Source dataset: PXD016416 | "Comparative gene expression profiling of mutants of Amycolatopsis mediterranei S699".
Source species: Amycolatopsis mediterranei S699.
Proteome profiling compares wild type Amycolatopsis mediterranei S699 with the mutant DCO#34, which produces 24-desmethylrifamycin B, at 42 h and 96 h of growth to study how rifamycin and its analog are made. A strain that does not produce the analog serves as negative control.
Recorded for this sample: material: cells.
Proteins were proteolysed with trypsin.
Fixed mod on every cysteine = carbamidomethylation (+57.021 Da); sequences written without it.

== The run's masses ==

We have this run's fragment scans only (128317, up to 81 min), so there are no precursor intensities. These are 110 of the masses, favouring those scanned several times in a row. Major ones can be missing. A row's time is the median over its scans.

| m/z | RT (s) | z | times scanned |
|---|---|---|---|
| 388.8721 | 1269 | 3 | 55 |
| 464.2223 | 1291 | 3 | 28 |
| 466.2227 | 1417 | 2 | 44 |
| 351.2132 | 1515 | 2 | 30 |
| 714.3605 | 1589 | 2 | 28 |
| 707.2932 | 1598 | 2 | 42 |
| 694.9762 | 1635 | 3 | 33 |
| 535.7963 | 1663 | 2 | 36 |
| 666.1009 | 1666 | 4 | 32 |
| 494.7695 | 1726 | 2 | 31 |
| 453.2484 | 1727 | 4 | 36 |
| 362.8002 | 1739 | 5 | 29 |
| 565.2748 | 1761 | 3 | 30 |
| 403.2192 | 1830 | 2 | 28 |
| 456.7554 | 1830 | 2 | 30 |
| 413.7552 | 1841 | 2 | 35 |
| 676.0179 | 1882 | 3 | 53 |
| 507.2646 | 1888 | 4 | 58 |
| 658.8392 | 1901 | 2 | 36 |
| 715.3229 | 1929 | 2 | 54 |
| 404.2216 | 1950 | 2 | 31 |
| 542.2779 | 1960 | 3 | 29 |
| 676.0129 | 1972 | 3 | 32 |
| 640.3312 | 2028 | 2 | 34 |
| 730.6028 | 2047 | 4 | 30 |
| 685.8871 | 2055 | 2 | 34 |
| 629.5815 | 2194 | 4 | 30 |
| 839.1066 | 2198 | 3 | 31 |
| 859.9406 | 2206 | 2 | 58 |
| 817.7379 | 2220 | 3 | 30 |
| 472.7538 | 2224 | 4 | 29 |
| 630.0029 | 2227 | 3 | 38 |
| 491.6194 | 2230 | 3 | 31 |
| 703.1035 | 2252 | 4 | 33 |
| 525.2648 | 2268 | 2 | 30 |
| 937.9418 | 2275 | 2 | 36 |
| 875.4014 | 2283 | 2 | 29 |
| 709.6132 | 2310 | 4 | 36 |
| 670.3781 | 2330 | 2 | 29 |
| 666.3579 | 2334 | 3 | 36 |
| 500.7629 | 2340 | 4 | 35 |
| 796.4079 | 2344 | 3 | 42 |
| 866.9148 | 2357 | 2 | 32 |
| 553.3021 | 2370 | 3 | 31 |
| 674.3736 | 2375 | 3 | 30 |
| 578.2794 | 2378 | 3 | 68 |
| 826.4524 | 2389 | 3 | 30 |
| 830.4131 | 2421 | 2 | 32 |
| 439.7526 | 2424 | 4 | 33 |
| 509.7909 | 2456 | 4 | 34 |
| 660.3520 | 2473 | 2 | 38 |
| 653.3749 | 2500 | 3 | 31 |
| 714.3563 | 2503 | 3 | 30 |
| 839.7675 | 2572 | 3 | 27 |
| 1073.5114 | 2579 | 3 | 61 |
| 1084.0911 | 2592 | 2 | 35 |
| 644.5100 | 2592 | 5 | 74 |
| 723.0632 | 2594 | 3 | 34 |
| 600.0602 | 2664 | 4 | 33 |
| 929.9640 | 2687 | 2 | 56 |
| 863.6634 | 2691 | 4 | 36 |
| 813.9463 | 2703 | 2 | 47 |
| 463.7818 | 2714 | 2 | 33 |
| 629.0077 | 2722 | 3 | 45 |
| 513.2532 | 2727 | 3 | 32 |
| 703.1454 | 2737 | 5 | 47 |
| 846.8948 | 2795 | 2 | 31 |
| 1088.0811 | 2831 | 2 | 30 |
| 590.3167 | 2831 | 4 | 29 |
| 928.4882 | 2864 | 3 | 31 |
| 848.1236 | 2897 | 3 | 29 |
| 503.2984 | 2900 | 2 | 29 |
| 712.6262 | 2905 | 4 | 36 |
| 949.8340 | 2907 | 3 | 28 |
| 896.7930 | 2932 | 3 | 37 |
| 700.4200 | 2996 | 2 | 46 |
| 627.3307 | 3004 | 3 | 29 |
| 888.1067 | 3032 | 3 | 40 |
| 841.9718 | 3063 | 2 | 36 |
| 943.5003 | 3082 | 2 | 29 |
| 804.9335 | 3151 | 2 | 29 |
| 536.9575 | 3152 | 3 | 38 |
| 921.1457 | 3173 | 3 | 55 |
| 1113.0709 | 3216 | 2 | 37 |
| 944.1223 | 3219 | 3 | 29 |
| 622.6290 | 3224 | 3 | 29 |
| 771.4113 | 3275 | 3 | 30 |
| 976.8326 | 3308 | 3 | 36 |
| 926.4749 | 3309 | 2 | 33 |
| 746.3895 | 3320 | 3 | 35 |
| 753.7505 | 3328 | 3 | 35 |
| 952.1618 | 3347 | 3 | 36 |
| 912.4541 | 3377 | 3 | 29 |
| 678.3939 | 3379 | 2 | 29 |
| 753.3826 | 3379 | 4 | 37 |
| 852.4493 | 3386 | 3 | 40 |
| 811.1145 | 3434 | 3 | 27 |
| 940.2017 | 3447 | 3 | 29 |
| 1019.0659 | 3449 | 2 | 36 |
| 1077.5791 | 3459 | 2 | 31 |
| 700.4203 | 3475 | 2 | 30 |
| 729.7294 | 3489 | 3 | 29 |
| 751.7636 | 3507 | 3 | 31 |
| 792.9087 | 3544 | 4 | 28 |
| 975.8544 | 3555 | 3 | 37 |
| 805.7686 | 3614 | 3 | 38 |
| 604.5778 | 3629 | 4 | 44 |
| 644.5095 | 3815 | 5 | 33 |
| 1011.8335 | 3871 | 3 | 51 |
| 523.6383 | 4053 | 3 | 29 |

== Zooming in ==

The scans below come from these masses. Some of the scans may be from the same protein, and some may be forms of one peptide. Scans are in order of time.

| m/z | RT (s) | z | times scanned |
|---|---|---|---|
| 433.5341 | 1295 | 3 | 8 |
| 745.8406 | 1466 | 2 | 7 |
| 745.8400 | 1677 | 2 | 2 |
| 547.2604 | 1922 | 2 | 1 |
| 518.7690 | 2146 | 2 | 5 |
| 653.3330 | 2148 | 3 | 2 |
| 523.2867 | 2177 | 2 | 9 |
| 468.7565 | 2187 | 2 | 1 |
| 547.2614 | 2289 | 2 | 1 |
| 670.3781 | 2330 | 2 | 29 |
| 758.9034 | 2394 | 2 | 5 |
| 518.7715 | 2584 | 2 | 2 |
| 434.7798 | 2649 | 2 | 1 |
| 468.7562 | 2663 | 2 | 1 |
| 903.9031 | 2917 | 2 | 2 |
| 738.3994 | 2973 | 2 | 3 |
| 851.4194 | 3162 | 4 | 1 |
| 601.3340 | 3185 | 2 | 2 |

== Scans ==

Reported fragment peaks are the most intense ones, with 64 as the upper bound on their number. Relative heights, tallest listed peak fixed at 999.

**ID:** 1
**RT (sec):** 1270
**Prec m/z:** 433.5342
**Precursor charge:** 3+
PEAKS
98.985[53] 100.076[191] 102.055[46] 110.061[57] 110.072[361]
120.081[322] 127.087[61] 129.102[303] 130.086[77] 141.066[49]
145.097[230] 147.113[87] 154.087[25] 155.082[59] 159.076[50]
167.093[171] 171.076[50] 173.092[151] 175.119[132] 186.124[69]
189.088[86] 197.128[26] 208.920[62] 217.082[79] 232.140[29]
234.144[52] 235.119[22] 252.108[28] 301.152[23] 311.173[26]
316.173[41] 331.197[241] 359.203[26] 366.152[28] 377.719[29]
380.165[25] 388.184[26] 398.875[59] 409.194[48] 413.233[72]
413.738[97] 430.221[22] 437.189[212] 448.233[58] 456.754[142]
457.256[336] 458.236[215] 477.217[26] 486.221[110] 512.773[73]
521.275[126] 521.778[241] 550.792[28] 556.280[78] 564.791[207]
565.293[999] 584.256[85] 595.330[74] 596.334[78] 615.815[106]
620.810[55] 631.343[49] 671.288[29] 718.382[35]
Proposed sequence: no reliable match

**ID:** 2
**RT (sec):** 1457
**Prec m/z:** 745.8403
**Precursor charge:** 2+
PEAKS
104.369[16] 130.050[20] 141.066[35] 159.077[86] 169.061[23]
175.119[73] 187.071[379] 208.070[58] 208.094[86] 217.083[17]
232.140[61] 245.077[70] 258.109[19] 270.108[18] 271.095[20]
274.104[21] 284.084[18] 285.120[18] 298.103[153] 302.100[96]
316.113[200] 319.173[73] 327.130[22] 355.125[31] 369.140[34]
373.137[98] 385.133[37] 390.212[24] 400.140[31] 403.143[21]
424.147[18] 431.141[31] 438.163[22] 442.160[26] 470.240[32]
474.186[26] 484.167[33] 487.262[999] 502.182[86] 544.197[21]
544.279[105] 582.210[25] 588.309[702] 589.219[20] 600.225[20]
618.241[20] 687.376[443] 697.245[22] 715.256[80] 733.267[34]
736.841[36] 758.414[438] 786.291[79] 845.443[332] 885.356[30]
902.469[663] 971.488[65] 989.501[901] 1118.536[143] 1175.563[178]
Proposed sequence: ADEGESGSAVTPASGR
Certainty: 0.99
From: uroporphyrinogen-III C-methyltransferase (RAM_25450, A0A9R0NZN7)
Peak labels: 159.077 -> a2, 169.061 -> b2-H2O, 175.119 -> y1, 187.071 -> b2, 217.083 -> ES internal, 232.140 -> y2, 245.077 -> DE internal, 274.104 -> GES internal, 298.103 -> b3-H2O, 302.100 -> DEG internal, 316.113 -> b3, 319.173 -> y3, 355.125 -> b4-H2O, 373.137 -> b4, 390.212 -> y4, 403.143 -> EGES internal, 431.141 -> DEGE internal, 470.240 -> y5-NH3, 474.186 -> a5, 484.167 -> b5-H2O, 487.262 -> y5, 502.182 -> b5, 588.309 -> y6, 687.376 -> y7, 715.256 -> b8-H2O, 733.267 -> b8, 736.841 -> p-H2O 2+, 758.414 -> y8, 786.291 -> b9-H2O, 845.443 -> y9, 885.356 -> b10-H2O, 902.469 -> y10, 971.488 -> y11-H2O, 989.501 -> y11, 1118.536 -> y12, 1175.563 -> y13

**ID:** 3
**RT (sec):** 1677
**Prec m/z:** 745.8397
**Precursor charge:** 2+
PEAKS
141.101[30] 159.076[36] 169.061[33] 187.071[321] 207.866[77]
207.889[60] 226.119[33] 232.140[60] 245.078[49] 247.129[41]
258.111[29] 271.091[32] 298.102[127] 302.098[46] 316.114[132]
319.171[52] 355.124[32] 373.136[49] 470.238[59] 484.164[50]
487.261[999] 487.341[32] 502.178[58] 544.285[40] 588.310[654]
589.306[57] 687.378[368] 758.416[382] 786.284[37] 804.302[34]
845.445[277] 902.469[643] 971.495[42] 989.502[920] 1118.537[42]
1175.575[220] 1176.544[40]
The same precursor as scan 2, but 4 min later. Shared peaks include that scan's y6, y7, y8, y9, y10, y11, y12 and y13.
Proposed sequence: ADEGESGSAVTPASGR
Certainty: 0.99
From: uroporphyrinogen-III C-methyltransferase (RAM_25450, A0A9R0NZN7)
Peak labels: 159.076 -> a2, 169.061 -> b2-H2O, 187.071 -> b2, 232.140 -> y2, 245.078 -> DE internal, 298.102 -> b3-H2O, 302.098 -> DEG internal, 316.114 -> b3, 319.171 -> y3, 355.124 -> b4-H2O, 373.136 -> b4, 470.238 -> y5-NH3, 484.164 -> b5-H2O, 487.261 -> y5, 502.178 -> b5, 588.310 -> y6, 687.378 -> y7, 758.416 -> y8, 786.284 -> b9-H2O, 804.302 -> b9, 845.445 -> y9, 902.469 -> y10, 971.495 -> y11-H2O, 989.502 -> y11, 1118.537 -> y12, 1175.575 -> y13

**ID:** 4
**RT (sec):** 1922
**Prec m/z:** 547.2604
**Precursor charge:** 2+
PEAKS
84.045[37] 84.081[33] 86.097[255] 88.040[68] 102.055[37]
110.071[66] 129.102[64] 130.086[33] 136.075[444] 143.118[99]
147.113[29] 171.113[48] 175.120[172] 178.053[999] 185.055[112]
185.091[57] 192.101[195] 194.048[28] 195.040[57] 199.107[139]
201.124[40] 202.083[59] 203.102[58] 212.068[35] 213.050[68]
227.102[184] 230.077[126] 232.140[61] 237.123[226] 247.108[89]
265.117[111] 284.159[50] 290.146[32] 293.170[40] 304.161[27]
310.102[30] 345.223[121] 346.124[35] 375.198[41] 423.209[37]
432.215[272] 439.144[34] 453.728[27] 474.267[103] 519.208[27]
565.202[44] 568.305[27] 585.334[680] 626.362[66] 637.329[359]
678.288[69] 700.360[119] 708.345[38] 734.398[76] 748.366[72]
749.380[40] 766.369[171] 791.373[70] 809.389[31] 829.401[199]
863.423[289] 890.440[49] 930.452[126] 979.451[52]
Proposed sequence: YTEDPLAER
Certainty: 0.99
From: Fatty acid desaturase (RAM_20980, A0A9R0NXX3)
Peak labels: 84.045 -> imm E-H2O, 86.097 -> imm L/I, 88.040 -> imm D, 102.055 -> imm E, 136.075 -> imm Y, 175.120 -> y1, 237.123 -> a2, 247.108 -> b2-H2O, 265.117 -> b2, 293.170 -> y5 2+, 304.161 -> y2, 346.124 -> TED internal, 375.198 -> y3, 568.305 -> y5-NH3, 585.334 -> y5, 700.360 -> y6, 829.401 -> y7, 930.452 -> y8

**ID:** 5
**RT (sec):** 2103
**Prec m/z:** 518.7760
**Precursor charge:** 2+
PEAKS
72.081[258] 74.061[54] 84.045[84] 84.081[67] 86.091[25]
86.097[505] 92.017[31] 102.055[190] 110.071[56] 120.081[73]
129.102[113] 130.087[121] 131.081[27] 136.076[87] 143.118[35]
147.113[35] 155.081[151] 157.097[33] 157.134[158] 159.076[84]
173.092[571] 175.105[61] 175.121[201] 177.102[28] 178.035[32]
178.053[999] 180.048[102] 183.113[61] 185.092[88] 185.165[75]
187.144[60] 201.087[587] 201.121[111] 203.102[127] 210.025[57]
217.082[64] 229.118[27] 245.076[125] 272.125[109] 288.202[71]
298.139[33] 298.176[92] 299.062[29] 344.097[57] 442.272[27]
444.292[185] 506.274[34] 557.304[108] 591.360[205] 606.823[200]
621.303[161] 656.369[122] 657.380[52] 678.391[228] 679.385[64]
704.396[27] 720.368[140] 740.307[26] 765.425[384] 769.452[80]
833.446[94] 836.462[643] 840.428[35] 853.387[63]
Proposed sequence: AEASSFGVIR
Certainty: 0.99
From: Glucose-1-phosphate adenylyltransferase (glgC, A0A9R0NYI8)
Peak labels: 72.081 -> imm V, 84.045 -> imm E-H2O, 86.097 -> imm L/I, 102.055 -> imm E, 120.081 -> imm F, 129.102 -> GV-CO internal, 131.081 -> AS-CO internal, 157.097 -> GV internal, 159.076 -> AS internal, 173.092 -> a2, 175.121 -> y1, 201.087 -> b2, 272.125 -> b3, 288.202 -> y2, 444.292 -> y4, 591.360 -> y5, 678.391 -> y6, 765.425 -> y7, 836.462 -> y8

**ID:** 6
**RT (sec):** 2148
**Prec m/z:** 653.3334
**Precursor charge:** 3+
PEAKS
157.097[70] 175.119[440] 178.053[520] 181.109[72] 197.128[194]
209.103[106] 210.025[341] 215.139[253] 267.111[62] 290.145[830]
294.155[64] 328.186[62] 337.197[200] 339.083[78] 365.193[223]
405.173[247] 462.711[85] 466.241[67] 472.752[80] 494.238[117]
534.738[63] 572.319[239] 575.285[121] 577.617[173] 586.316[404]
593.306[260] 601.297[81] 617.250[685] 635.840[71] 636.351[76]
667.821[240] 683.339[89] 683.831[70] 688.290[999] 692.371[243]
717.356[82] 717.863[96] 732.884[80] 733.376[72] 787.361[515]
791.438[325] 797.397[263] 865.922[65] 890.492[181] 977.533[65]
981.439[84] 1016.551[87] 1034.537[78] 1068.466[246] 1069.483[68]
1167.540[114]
Proposed sequence: GVAHEVVVVSGHVAPDDDR
Certainty: 0.90
From: uroporphyrinogen-III C-methyltransferase (RAM_25450, A0A9R0NZN7)
Peak labels: 157.097 -> b2, 175.119 -> y1, 181.109 -> AH-CO internal, 209.103 -> AH internal, 267.111 -> HE internal, 290.145 -> y2, 294.155 -> GHV internal, 328.186 -> EVV internal, 337.197 -> a4, 365.193 -> b4, 405.173 -> y3, 462.711 -> y8 2+, 466.241 -> a5, 494.238 -> b5, 534.738 -> y10 2+, 575.285 -> b6-H2O, 577.617 -> y16 3+, 586.316 -> b12 2+, 593.306 -> b6, 601.297 -> y17 3+, 617.250 -> y5, 635.840 -> b13 2+, 683.339 -> y13 2+, 688.290 -> y6, 692.371 -> b7, 732.884 -> y14 2+, 787.361 -> y7, 791.438 -> b8, 797.397 -> y15 2+, 865.922 -> y16 2+, 977.533 -> b10, 981.439 -> y9, 1016.551 -> b11-H2O, 1068.466 -> y10, 1167.540 -> y11

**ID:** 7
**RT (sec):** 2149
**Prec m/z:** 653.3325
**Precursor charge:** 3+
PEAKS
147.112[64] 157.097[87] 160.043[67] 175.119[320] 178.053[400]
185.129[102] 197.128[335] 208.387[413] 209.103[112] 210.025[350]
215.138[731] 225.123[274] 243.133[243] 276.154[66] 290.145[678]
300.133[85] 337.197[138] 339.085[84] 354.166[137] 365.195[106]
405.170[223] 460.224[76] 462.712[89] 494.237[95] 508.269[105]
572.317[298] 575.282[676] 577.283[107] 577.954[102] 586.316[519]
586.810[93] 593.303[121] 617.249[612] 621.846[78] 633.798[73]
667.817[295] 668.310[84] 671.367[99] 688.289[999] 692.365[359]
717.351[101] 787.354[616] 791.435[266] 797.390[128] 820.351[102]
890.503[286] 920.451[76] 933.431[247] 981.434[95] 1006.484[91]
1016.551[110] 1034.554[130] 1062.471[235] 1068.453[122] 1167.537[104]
Same precursor as scan 6 and at about the same time. Recurring here: that scan's y5, y6, y7, y8 2+, y9, y10, y11 and y15 2+.
Proposed sequence: GVAHEVVVVSGHVAPDDDR
Certainty: 0.99
From: uroporphyrinogen-III C-methyltransferase (RAM_25450, A0A9R0NZN7)
Peak labels: 157.097 -> b2, 175.119 -> y1, 209.103 -> AH internal, 290.145 -> y2, 337.197 -> a4, 365.195 -> b4, 405.170 -> y3, 462.712 -> y8 2+, 494.237 -> b5, 575.282 -> b6-H2O, 586.316 -> b12 2+, 593.303 -> b6, 617.249 -> y5, 633.798 -> y12 2+, 671.367 -> b14 2+, 688.289 -> y6, 692.365 -> b7, 787.354 -> y7, 791.435 -> b8, 797.390 -> y15 2+, 890.503 -> b9, 981.434 -> y9, 1016.551 -> b11-H2O, 1034.554 -> b11, 1068.453 -> y10, 1167.537 -> y11

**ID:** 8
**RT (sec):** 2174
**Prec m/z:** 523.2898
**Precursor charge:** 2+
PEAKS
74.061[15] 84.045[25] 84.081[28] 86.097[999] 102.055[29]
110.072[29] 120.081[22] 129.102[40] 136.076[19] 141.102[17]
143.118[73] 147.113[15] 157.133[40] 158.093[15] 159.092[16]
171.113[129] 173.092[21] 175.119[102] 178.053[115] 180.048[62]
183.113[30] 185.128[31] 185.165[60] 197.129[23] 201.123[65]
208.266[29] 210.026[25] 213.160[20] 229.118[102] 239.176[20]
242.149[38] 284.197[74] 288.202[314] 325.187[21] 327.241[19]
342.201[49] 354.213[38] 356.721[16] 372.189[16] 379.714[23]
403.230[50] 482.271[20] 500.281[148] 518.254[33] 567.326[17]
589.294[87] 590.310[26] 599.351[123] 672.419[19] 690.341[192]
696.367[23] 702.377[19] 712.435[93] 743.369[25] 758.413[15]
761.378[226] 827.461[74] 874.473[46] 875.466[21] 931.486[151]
Proposed sequence: no peptide assigned
Part of the spectrum fits: IGLATADDIR, 2+, precursor 522.79. Ions: 171.113 -> b2, 175.119 -> y1, 284.197 -> b3, 288.202 -> y2, 403.230 -> y3, 518.254 -> y4, 589.294 -> y5, 690.341 -> y6, 761.378 -> y7, 931.486 -> y9

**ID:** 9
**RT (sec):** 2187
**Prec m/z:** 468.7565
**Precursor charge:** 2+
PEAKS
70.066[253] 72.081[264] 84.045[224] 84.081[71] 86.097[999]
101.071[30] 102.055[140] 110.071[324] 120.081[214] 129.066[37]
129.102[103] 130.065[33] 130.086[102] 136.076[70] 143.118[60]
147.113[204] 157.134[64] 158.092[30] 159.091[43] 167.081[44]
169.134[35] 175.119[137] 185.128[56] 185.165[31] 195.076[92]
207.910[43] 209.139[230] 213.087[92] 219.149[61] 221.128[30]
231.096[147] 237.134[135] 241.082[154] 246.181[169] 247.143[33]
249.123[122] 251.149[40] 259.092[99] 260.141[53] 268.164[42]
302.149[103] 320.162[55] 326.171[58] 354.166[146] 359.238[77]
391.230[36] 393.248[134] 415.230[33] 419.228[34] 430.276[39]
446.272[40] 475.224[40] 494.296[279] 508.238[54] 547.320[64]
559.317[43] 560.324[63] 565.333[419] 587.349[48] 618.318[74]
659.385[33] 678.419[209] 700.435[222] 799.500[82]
Proposed sequence: EELATFVK
Certainty: 0.99
From: Fatty acid desaturase (RAM_20980, A0A9R0NXX3)
Peak labels: 72.081 -> imm V, 84.045 -> imm E-H2O, 84.081 -> imm K-NH3, 86.097 -> imm L/I, 102.055 -> a1, 120.081 -> imm F, 129.102 -> y1-H2O, 130.086 -> y1-NH3, 147.113 -> y1, 157.134 -> LA-CO internal, 185.128 -> LA internal, 219.149 -> FV-CO internal, 221.128 -> TF-CO internal, 231.096 -> a2, 241.082 -> b2-H2O, 246.181 -> y2, 247.143 -> FV internal, 249.123 -> TF internal, 259.092 -> b2, 302.149 -> ATF-H2O internal, 320.162 -> ATF internal, 354.166 -> b3-H2O, 393.248 -> y3, 419.228 -> ATFV internal, 494.296 -> y4, 547.320 -> y5-H2O, 565.333 -> y5, 678.419 -> y6
Probably mixed in: HVLLDIAR, 2+, precursor 468.78. Ions: 175.119 -> y1, 237.134 -> b2, 359.238 -> y3, 587.349 -> y5, 700.435 -> y6, 799.500 -> y7

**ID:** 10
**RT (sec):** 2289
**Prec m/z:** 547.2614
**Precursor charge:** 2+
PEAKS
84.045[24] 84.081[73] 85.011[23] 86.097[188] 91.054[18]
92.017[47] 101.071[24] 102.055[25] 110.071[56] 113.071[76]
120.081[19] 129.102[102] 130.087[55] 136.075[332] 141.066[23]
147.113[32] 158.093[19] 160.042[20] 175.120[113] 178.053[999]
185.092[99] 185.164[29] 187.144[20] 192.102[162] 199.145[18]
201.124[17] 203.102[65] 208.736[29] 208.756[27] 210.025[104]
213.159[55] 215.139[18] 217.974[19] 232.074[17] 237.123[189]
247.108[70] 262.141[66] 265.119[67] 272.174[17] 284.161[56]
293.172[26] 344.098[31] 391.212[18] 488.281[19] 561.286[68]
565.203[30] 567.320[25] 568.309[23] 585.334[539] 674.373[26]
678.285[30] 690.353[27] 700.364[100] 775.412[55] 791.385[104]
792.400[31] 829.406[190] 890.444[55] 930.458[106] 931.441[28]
The same precursor as scan 4, but 6 min later. The peaks in common include scan 4's b2, y1, y5, y5 2+, y6, y7 and y8.
Proposed sequence: YTEDPLAER
Certainty: 0.99
From: Fatty acid desaturase (RAM_20980, A0A9R0NXX3)
Peak labels: 84.045 -> imm E-H2O, 86.097 -> imm L/I, 102.055 -> imm E, 136.075 -> imm Y, 158.093 -> y1-NH3, 175.120 -> y1, 237.123 -> a2, 247.108 -> b2-H2O, 265.119 -> b2, 293.172 -> y5 2+, 488.281 -> y4, 567.320 -> y5-H2O, 568.309 -> y5-NH3, 585.334 -> y5, 700.364 -> y6, 829.406 -> y7, 930.458 -> y8

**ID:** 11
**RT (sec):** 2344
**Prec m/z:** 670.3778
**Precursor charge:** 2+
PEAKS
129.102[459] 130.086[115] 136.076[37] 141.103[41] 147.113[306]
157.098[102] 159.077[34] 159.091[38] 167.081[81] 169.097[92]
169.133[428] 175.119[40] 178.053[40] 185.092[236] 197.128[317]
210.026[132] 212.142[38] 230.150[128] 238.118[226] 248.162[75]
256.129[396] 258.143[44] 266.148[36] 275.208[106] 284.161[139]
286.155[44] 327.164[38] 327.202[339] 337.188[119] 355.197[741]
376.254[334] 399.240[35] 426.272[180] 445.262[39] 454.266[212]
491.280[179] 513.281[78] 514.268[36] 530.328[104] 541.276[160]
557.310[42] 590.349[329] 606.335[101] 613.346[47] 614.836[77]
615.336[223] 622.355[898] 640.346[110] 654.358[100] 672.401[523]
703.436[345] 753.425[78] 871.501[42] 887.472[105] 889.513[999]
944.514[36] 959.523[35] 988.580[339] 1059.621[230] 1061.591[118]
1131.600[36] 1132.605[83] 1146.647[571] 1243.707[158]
Proposed sequence: unidentified

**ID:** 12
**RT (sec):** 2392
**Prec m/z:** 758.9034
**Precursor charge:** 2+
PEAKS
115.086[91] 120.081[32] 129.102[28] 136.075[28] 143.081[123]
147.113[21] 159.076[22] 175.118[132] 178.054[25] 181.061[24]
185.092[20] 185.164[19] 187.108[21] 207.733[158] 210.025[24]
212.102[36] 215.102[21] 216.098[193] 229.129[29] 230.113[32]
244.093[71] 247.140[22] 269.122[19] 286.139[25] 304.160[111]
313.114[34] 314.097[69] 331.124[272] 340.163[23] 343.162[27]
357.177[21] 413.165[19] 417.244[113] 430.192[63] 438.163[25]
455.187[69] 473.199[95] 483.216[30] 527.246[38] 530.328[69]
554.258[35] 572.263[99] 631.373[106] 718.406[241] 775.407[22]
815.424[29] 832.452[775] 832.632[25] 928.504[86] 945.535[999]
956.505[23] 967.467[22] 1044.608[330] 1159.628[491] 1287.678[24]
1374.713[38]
Proposed sequence: AASQDVINSTLIER
Certainty: 0.99
From: uroporphyrinogen-III C-methyltransferase (RAM_25450, A0A9R0NZN7)
Peak labels: 115.086 -> a2, 143.081 -> b2, 159.076 -> AS internal, 175.118 -> y1, 187.108 -> DV-CO internal, 212.102 -> b3-H2O, 215.102 -> DV internal, 216.098 -> SQ internal, 230.113 -> b3, 244.093 -> QD internal, 304.160 -> y2, 313.114 -> SQD-H2O internal, 331.124 -> SQD internal, 340.163 -> b4-H2O, 343.162 -> QDV internal, 417.244 -> y3, 430.192 -> SQDV internal, 455.187 -> b5-H2O, 473.199 -> b5, 530.328 -> y4, 554.258 -> b6-H2O, 572.263 -> b6, 631.373 -> y5, 718.406 -> y6, 815.424 -> y7-NH3, 832.452 -> y7, 928.504 -> y8-NH3, 945.535 -> y8, 1044.608 -> y9, 1159.628 -> y10, 1287.678 -> y11, 1374.713 -> y12

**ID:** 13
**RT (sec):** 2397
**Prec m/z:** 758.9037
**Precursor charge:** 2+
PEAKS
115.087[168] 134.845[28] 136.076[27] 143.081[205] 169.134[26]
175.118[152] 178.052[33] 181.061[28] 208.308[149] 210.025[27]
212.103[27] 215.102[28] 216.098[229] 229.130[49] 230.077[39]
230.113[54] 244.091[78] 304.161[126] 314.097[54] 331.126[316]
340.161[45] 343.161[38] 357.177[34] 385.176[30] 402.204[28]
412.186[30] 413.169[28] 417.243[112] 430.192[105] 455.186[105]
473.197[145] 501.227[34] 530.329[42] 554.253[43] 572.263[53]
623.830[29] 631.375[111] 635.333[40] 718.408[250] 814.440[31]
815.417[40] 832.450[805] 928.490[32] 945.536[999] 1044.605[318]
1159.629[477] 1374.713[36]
The same precursor as scan 12 and at about the same time. The peaks in common include scan 12's y4, y5, y6, y7, y8, y9, y10 and y12.
Proposed sequence: AASQDVINSTLIER
Certainty: 0.99
From: uroporphyrinogen-III C-methyltransferase (RAM_25450, A0A9R0NZN7)
Peak labels: 115.087 -> a2, 143.081 -> b2, 175.118 -> y1, 212.103 -> b3-H2O, 215.102 -> DV internal, 216.098 -> SQ internal, 230.113 -> b3, 244.091 -> QD internal, 304.161 -> y2, 331.126 -> SQD internal, 340.161 -> b4-H2O, 343.161 -> QDV internal, 417.243 -> y3, 430.192 -> SQDV internal, 455.186 -> b5-H2O, 473.197 -> b5, 530.329 -> y4, 554.253 -> b6-H2O, 572.263 -> b6, 631.375 -> y5, 718.408 -> y6, 814.440 -> y7-H2O, 815.417 -> y7-NH3, 832.450 -> y7, 945.536 -> y8, 1044.605 -> y9, 1159.629 -> y10, 1374.713 -> y12

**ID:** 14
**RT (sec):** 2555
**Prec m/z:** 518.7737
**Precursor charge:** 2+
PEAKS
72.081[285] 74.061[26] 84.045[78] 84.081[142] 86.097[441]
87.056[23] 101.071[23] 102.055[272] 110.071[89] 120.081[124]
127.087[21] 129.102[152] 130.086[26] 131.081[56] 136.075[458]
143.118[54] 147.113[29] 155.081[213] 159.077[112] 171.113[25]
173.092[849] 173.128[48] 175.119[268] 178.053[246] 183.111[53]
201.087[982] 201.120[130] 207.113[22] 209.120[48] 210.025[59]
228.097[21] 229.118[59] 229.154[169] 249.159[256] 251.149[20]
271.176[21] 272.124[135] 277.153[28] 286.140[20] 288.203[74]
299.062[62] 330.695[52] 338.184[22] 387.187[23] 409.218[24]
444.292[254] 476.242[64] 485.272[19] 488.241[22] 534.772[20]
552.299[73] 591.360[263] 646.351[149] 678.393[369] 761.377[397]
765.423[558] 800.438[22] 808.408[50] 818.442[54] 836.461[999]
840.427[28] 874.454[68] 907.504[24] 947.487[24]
Same precursor as scan 5, but 8 min later. Recurring here: scan 5's b3, y1, y2, y4, y5, y6, y7 and y8.
Proposed sequence: AEASSFGVIR
Certainty: 0.99
From: Glucose-1-phosphate adenylyltransferase (glgC, A0A9R0NYI8)
Peak labels: 72.081 -> imm V, 84.045 -> imm E-H2O, 86.097 -> imm L/I, 102.055 -> imm E, 120.081 -> imm F, 131.081 -> AS-CO internal, 159.077 -> AS internal, 173.092 -> a2, 175.119 -> y1, 201.087 -> b2, 271.176 -> y2-NH3, 272.124 -> b3, 288.203 -> y2, 330.695 -> y6-H2O 2+, 444.292 -> y4, 591.360 -> y5, 678.393 -> y6, 765.423 -> y7, 836.461 -> y8, 947.487 -> y9-H2O

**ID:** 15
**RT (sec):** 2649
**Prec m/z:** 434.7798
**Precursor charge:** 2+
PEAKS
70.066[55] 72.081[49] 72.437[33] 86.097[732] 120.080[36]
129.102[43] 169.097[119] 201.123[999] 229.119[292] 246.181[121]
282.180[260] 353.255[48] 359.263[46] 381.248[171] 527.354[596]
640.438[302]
Proposed sequence: DIIPALVK
Certainty: 0.99
From: Glucose-1-phosphate adenylyltransferase (glgC, A0A9R0NYI8)
Peak labels: 70.066 -> imm P, 72.081 -> imm V, 86.097 -> imm L/I, 129.102 -> y1-H2O, 169.097 -> PA internal, 201.123 -> a2, 229.119 -> b2, 246.181 -> y2, 282.180 -> IPA internal, 359.263 -> y3, 381.248 -> PALV internal, 527.354 -> y5, 640.438 -> y6

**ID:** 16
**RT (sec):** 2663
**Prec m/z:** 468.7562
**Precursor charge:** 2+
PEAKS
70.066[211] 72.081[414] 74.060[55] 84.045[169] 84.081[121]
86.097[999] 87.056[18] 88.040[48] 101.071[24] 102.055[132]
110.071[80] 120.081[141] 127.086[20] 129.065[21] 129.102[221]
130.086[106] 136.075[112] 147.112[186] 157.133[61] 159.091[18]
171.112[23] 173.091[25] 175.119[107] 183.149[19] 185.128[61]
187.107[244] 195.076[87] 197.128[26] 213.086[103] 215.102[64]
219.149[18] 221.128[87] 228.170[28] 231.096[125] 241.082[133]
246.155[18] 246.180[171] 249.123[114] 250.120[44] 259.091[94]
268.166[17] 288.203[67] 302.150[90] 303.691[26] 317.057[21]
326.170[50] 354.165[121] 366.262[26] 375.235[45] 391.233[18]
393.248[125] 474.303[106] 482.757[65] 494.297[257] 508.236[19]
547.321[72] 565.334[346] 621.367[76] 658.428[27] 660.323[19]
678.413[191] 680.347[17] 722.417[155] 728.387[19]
The same precursor as scan 9, but 8 min later. The peaks in common include scan 9's b2, y1, y2, y3, y4, y5 and y6.
Proposed sequence: EELATFVK
Certainty: 0.99
From: Fatty acid desaturase (RAM_20980, A0A9R0NXX3)
Peak labels: 72.081 -> imm V, 74.060 -> imm T, 84.045 -> imm E-H2O, 84.081 -> imm K-NH3, 86.097 -> imm L/I, 102.055 -> a1, 120.081 -> imm F, 129.102 -> y1-H2O, 130.086 -> y1-NH3, 147.112 -> y1, 157.133 -> LA-CO internal, 173.091 -> AT internal, 185.128 -> LA internal, 221.128 -> TF-CO internal, 228.170 -> y2-H2O, 231.096 -> a2, 241.082 -> b2-H2O, 246.180 -> y2, 249.123 -> TF internal, 259.091 -> b2, 354.165 -> b3-H2O, 375.235 -> y3-H2O, 393.248 -> y3, 494.297 -> y4, 547.321 -> y5-H2O, 565.334 -> y5, 678.413 -> y6

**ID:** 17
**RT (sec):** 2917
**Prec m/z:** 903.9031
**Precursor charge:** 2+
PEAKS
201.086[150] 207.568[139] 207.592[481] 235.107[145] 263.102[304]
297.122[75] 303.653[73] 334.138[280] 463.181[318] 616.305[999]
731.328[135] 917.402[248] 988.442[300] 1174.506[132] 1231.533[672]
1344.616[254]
Proposed sequence: DFAELGGEAWDPEQSR
Certainty: 0.99
From: Fatty acid desaturase (RAM_20980, A0A9R0NXX3)
Peak labels: 201.086 -> AE internal, 235.107 -> a2, 263.102 -> b2, 334.138 -> b3, 463.181 -> b4, 616.305 -> y5, 731.328 -> y6, 917.402 -> y7, 988.442 -> y8, 1174.506 -> y10, 1231.533 -> y11, 1344.616 -> y12

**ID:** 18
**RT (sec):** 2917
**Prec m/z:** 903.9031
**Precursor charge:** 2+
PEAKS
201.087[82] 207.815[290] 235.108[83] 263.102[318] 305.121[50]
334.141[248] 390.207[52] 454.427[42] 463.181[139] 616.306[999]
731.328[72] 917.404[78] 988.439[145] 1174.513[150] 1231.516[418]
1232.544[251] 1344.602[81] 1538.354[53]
Same precursor as scan 17 and at about the same time. Shared peaks include scan 17's b4, y5, y6, y7, y8, y10, y11 and y12.
Proposed sequence: DFAELGGEAWDPEQSR
Certainty: 0.99
From: Fatty acid desaturase (RAM_20980, A0A9R0NXX3)
Peak labels: 201.087 -> AE internal, 235.108 -> a2, 263.102 -> b2, 334.141 -> b3, 390.207 -> y3, 463.181 -> b4, 616.306 -> y5, 731.328 -> y6, 917.404 -> y7, 988.439 -> y8, 1174.513 -> y10, 1231.516 -> y11, 1344.602 -> y12

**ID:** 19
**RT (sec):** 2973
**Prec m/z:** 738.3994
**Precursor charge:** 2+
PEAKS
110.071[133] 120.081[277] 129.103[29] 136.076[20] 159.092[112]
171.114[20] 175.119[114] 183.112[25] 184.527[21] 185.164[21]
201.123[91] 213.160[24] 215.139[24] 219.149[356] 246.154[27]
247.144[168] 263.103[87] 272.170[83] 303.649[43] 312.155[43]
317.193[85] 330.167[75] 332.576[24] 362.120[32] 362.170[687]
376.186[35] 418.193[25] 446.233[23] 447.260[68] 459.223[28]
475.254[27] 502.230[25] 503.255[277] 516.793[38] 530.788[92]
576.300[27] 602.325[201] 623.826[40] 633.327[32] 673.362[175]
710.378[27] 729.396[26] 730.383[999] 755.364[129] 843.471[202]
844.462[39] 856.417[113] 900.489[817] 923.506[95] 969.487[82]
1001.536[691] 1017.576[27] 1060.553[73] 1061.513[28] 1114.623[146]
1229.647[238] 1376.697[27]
Proposed sequence: VFDLTGLGAVGEAAR
Certainty: 0.99
From: Fatty acid desaturase (RAM_20980, A0A9R0NXX3)
Peak labels: 120.081 -> imm F, 171.114 -> GL internal, 175.119 -> y1, 215.139 -> LT internal, 219.149 -> a2, 246.154 -> y2, 247.144 -> b2, 263.103 -> FD internal, 312.155 -> DLT-H2O internal, 317.193 -> y3, 330.167 -> DLT internal, 362.170 -> b3, 376.186 -> FDL internal, 446.233 -> y4, 447.260 -> a4, 475.254 -> b4, 503.255 -> y5, 576.300 -> b5, 602.325 -> y6, 633.327 -> b6, 673.362 -> y7, 729.396 -> p-H2O 2+, 730.383 -> y8, 843.471 -> y9, 900.489 -> y10, 1001.536 -> y11, 1114.623 -> y12, 1229.647 -> y13

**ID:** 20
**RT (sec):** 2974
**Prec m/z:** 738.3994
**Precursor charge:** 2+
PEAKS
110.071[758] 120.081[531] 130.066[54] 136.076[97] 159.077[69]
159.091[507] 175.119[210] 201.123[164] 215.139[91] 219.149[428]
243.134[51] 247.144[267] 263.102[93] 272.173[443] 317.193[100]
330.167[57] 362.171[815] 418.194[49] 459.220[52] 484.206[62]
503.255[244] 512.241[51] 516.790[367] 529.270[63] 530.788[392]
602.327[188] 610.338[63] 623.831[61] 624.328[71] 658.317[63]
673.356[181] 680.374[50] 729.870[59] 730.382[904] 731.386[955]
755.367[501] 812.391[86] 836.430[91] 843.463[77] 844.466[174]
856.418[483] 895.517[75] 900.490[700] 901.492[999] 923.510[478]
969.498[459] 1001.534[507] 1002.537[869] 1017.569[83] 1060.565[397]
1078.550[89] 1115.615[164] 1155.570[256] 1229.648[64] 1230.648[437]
The same precursor as scan 19 and at about the same time. Recurring here: scan 19's y5, y6, y7, y8, y9, y10, y11 and y13.
Proposed sequence: VFDLTGLGAVGEAAR
Certainty: 0.99
From: Fatty acid desaturase (RAM_20980, A0A9R0NXX3)
Peak labels: 120.081 -> imm F, 175.119 -> y1, 219.149 -> a2, 247.144 -> b2, 317.193 -> y3, 330.167 -> DLT internal, 362.171 -> b3, 503.255 -> y5, 602.327 -> y6, 673.356 -> y7, 730.382 -> y8, 843.463 -> y9, 900.490 -> y10, 1001.534 -> y11, 1229.648 -> y13, 1230.648 -> b13

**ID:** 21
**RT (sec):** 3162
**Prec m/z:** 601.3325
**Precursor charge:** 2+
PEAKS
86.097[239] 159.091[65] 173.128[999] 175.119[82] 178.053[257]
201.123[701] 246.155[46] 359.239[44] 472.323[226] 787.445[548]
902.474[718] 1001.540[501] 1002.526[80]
Proposed sequence: SLVDWELLAR
Certainty: 0.99
From: uroporphyrinogen-III C-methyltransferase (RAM_25450, A0A9R0NZN7)
Peak labels: 86.097 -> imm L/I, 159.091 -> imm W, 173.128 -> a2, 175.119 -> y1, 201.123 -> b2, 246.155 -> y2, 359.239 -> y3, 472.323 -> y4, 787.445 -> y6, 902.474 -> y7, 1001.540 -> y8

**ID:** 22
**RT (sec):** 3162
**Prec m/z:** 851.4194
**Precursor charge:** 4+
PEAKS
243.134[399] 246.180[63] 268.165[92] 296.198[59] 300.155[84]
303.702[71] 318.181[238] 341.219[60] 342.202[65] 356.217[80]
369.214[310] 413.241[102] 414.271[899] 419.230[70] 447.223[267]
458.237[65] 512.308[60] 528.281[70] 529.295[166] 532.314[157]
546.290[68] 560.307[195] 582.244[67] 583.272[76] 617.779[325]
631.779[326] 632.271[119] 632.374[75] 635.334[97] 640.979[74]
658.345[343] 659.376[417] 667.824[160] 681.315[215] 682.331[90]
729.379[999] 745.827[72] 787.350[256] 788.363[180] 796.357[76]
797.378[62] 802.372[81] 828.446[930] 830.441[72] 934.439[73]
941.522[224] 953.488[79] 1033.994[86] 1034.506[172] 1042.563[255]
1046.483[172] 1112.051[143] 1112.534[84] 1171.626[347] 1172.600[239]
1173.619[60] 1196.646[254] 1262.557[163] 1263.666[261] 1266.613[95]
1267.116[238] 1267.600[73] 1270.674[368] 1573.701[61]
Proposed sequence: unidentified

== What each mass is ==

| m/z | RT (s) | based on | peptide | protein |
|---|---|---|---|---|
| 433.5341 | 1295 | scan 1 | unknown | - |
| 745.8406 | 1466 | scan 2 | ADEGESGSAVTPASGR | uroporphyrinogen-III C-methyltransferase (A0A9R0NZN7) |
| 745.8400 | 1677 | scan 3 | ADEGESGSAVTPASGR | uroporphyrinogen-III C-methyltransferase (A0A9R0NZN7) |
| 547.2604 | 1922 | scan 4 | YTEDPLAER | Fatty acid desaturase (A0A9R0NXX3) |
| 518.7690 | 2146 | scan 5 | AEASSFGVIR | glgC |
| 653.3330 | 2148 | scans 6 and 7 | GVAHEVVVVSGHVAPDDDR | uroporphyrinogen-III C-methyltransferase (A0A9R0NZN7) |
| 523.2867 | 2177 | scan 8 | unknown | - |
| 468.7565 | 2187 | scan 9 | EELATFVK | Fatty acid desaturase (A0A9R0NXX3) |
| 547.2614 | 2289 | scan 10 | YTEDPLAER | Fatty acid desaturase (A0A9R0NXX3) |
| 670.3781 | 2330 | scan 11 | unknown | - |
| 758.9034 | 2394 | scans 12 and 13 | AASQDVINSTLIER | uroporphyrinogen-III C-methyltransferase (A0A9R0NZN7) |
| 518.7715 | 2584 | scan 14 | AEASSFGVIR | glgC |
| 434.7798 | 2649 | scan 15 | DIIPALVK | glgC |
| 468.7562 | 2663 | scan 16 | EELATFVK | Fatty acid desaturase (A0A9R0NXX3) |
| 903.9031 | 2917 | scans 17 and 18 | DFAELGGEAWDPEQSR | Fatty acid desaturase (A0A9R0NXX3) |
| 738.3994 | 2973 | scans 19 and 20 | VFDLTGLGAVGEAAR | Fatty acid desaturase (A0A9R0NXX3) |
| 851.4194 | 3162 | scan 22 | unknown | - |
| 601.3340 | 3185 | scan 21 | SLVDWELLAR | uroporphyrinogen-III C-methyltransferase (A0A9R0NZN7) |

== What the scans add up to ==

- Scans 2, 3, 6, 7, 12, 13 and 21: 4 peptides of uroporphyrinogen-III C-methyltransferase (RAM_25450, A0A9R0NZN7). These scans cover residues 105-120, 226-239 and 298-326 of its 406 residues.
- Scans 4, 9, 10, 16, 17, 18, 19 and 20: 4 peptides of Fatty acid desaturase (RAM_20980, A0A9R0NXX3). These scans cover residues 44-59, 171-179 and 263-285 of its 313 residues.
- Scans 5, 14 and 15: 2 peptides of Glucose-1-phosphate adenylyltransferase (glgC, A0A9R0NYI8). These scans cover residues 158-167 and 228-235 of its 405 residues.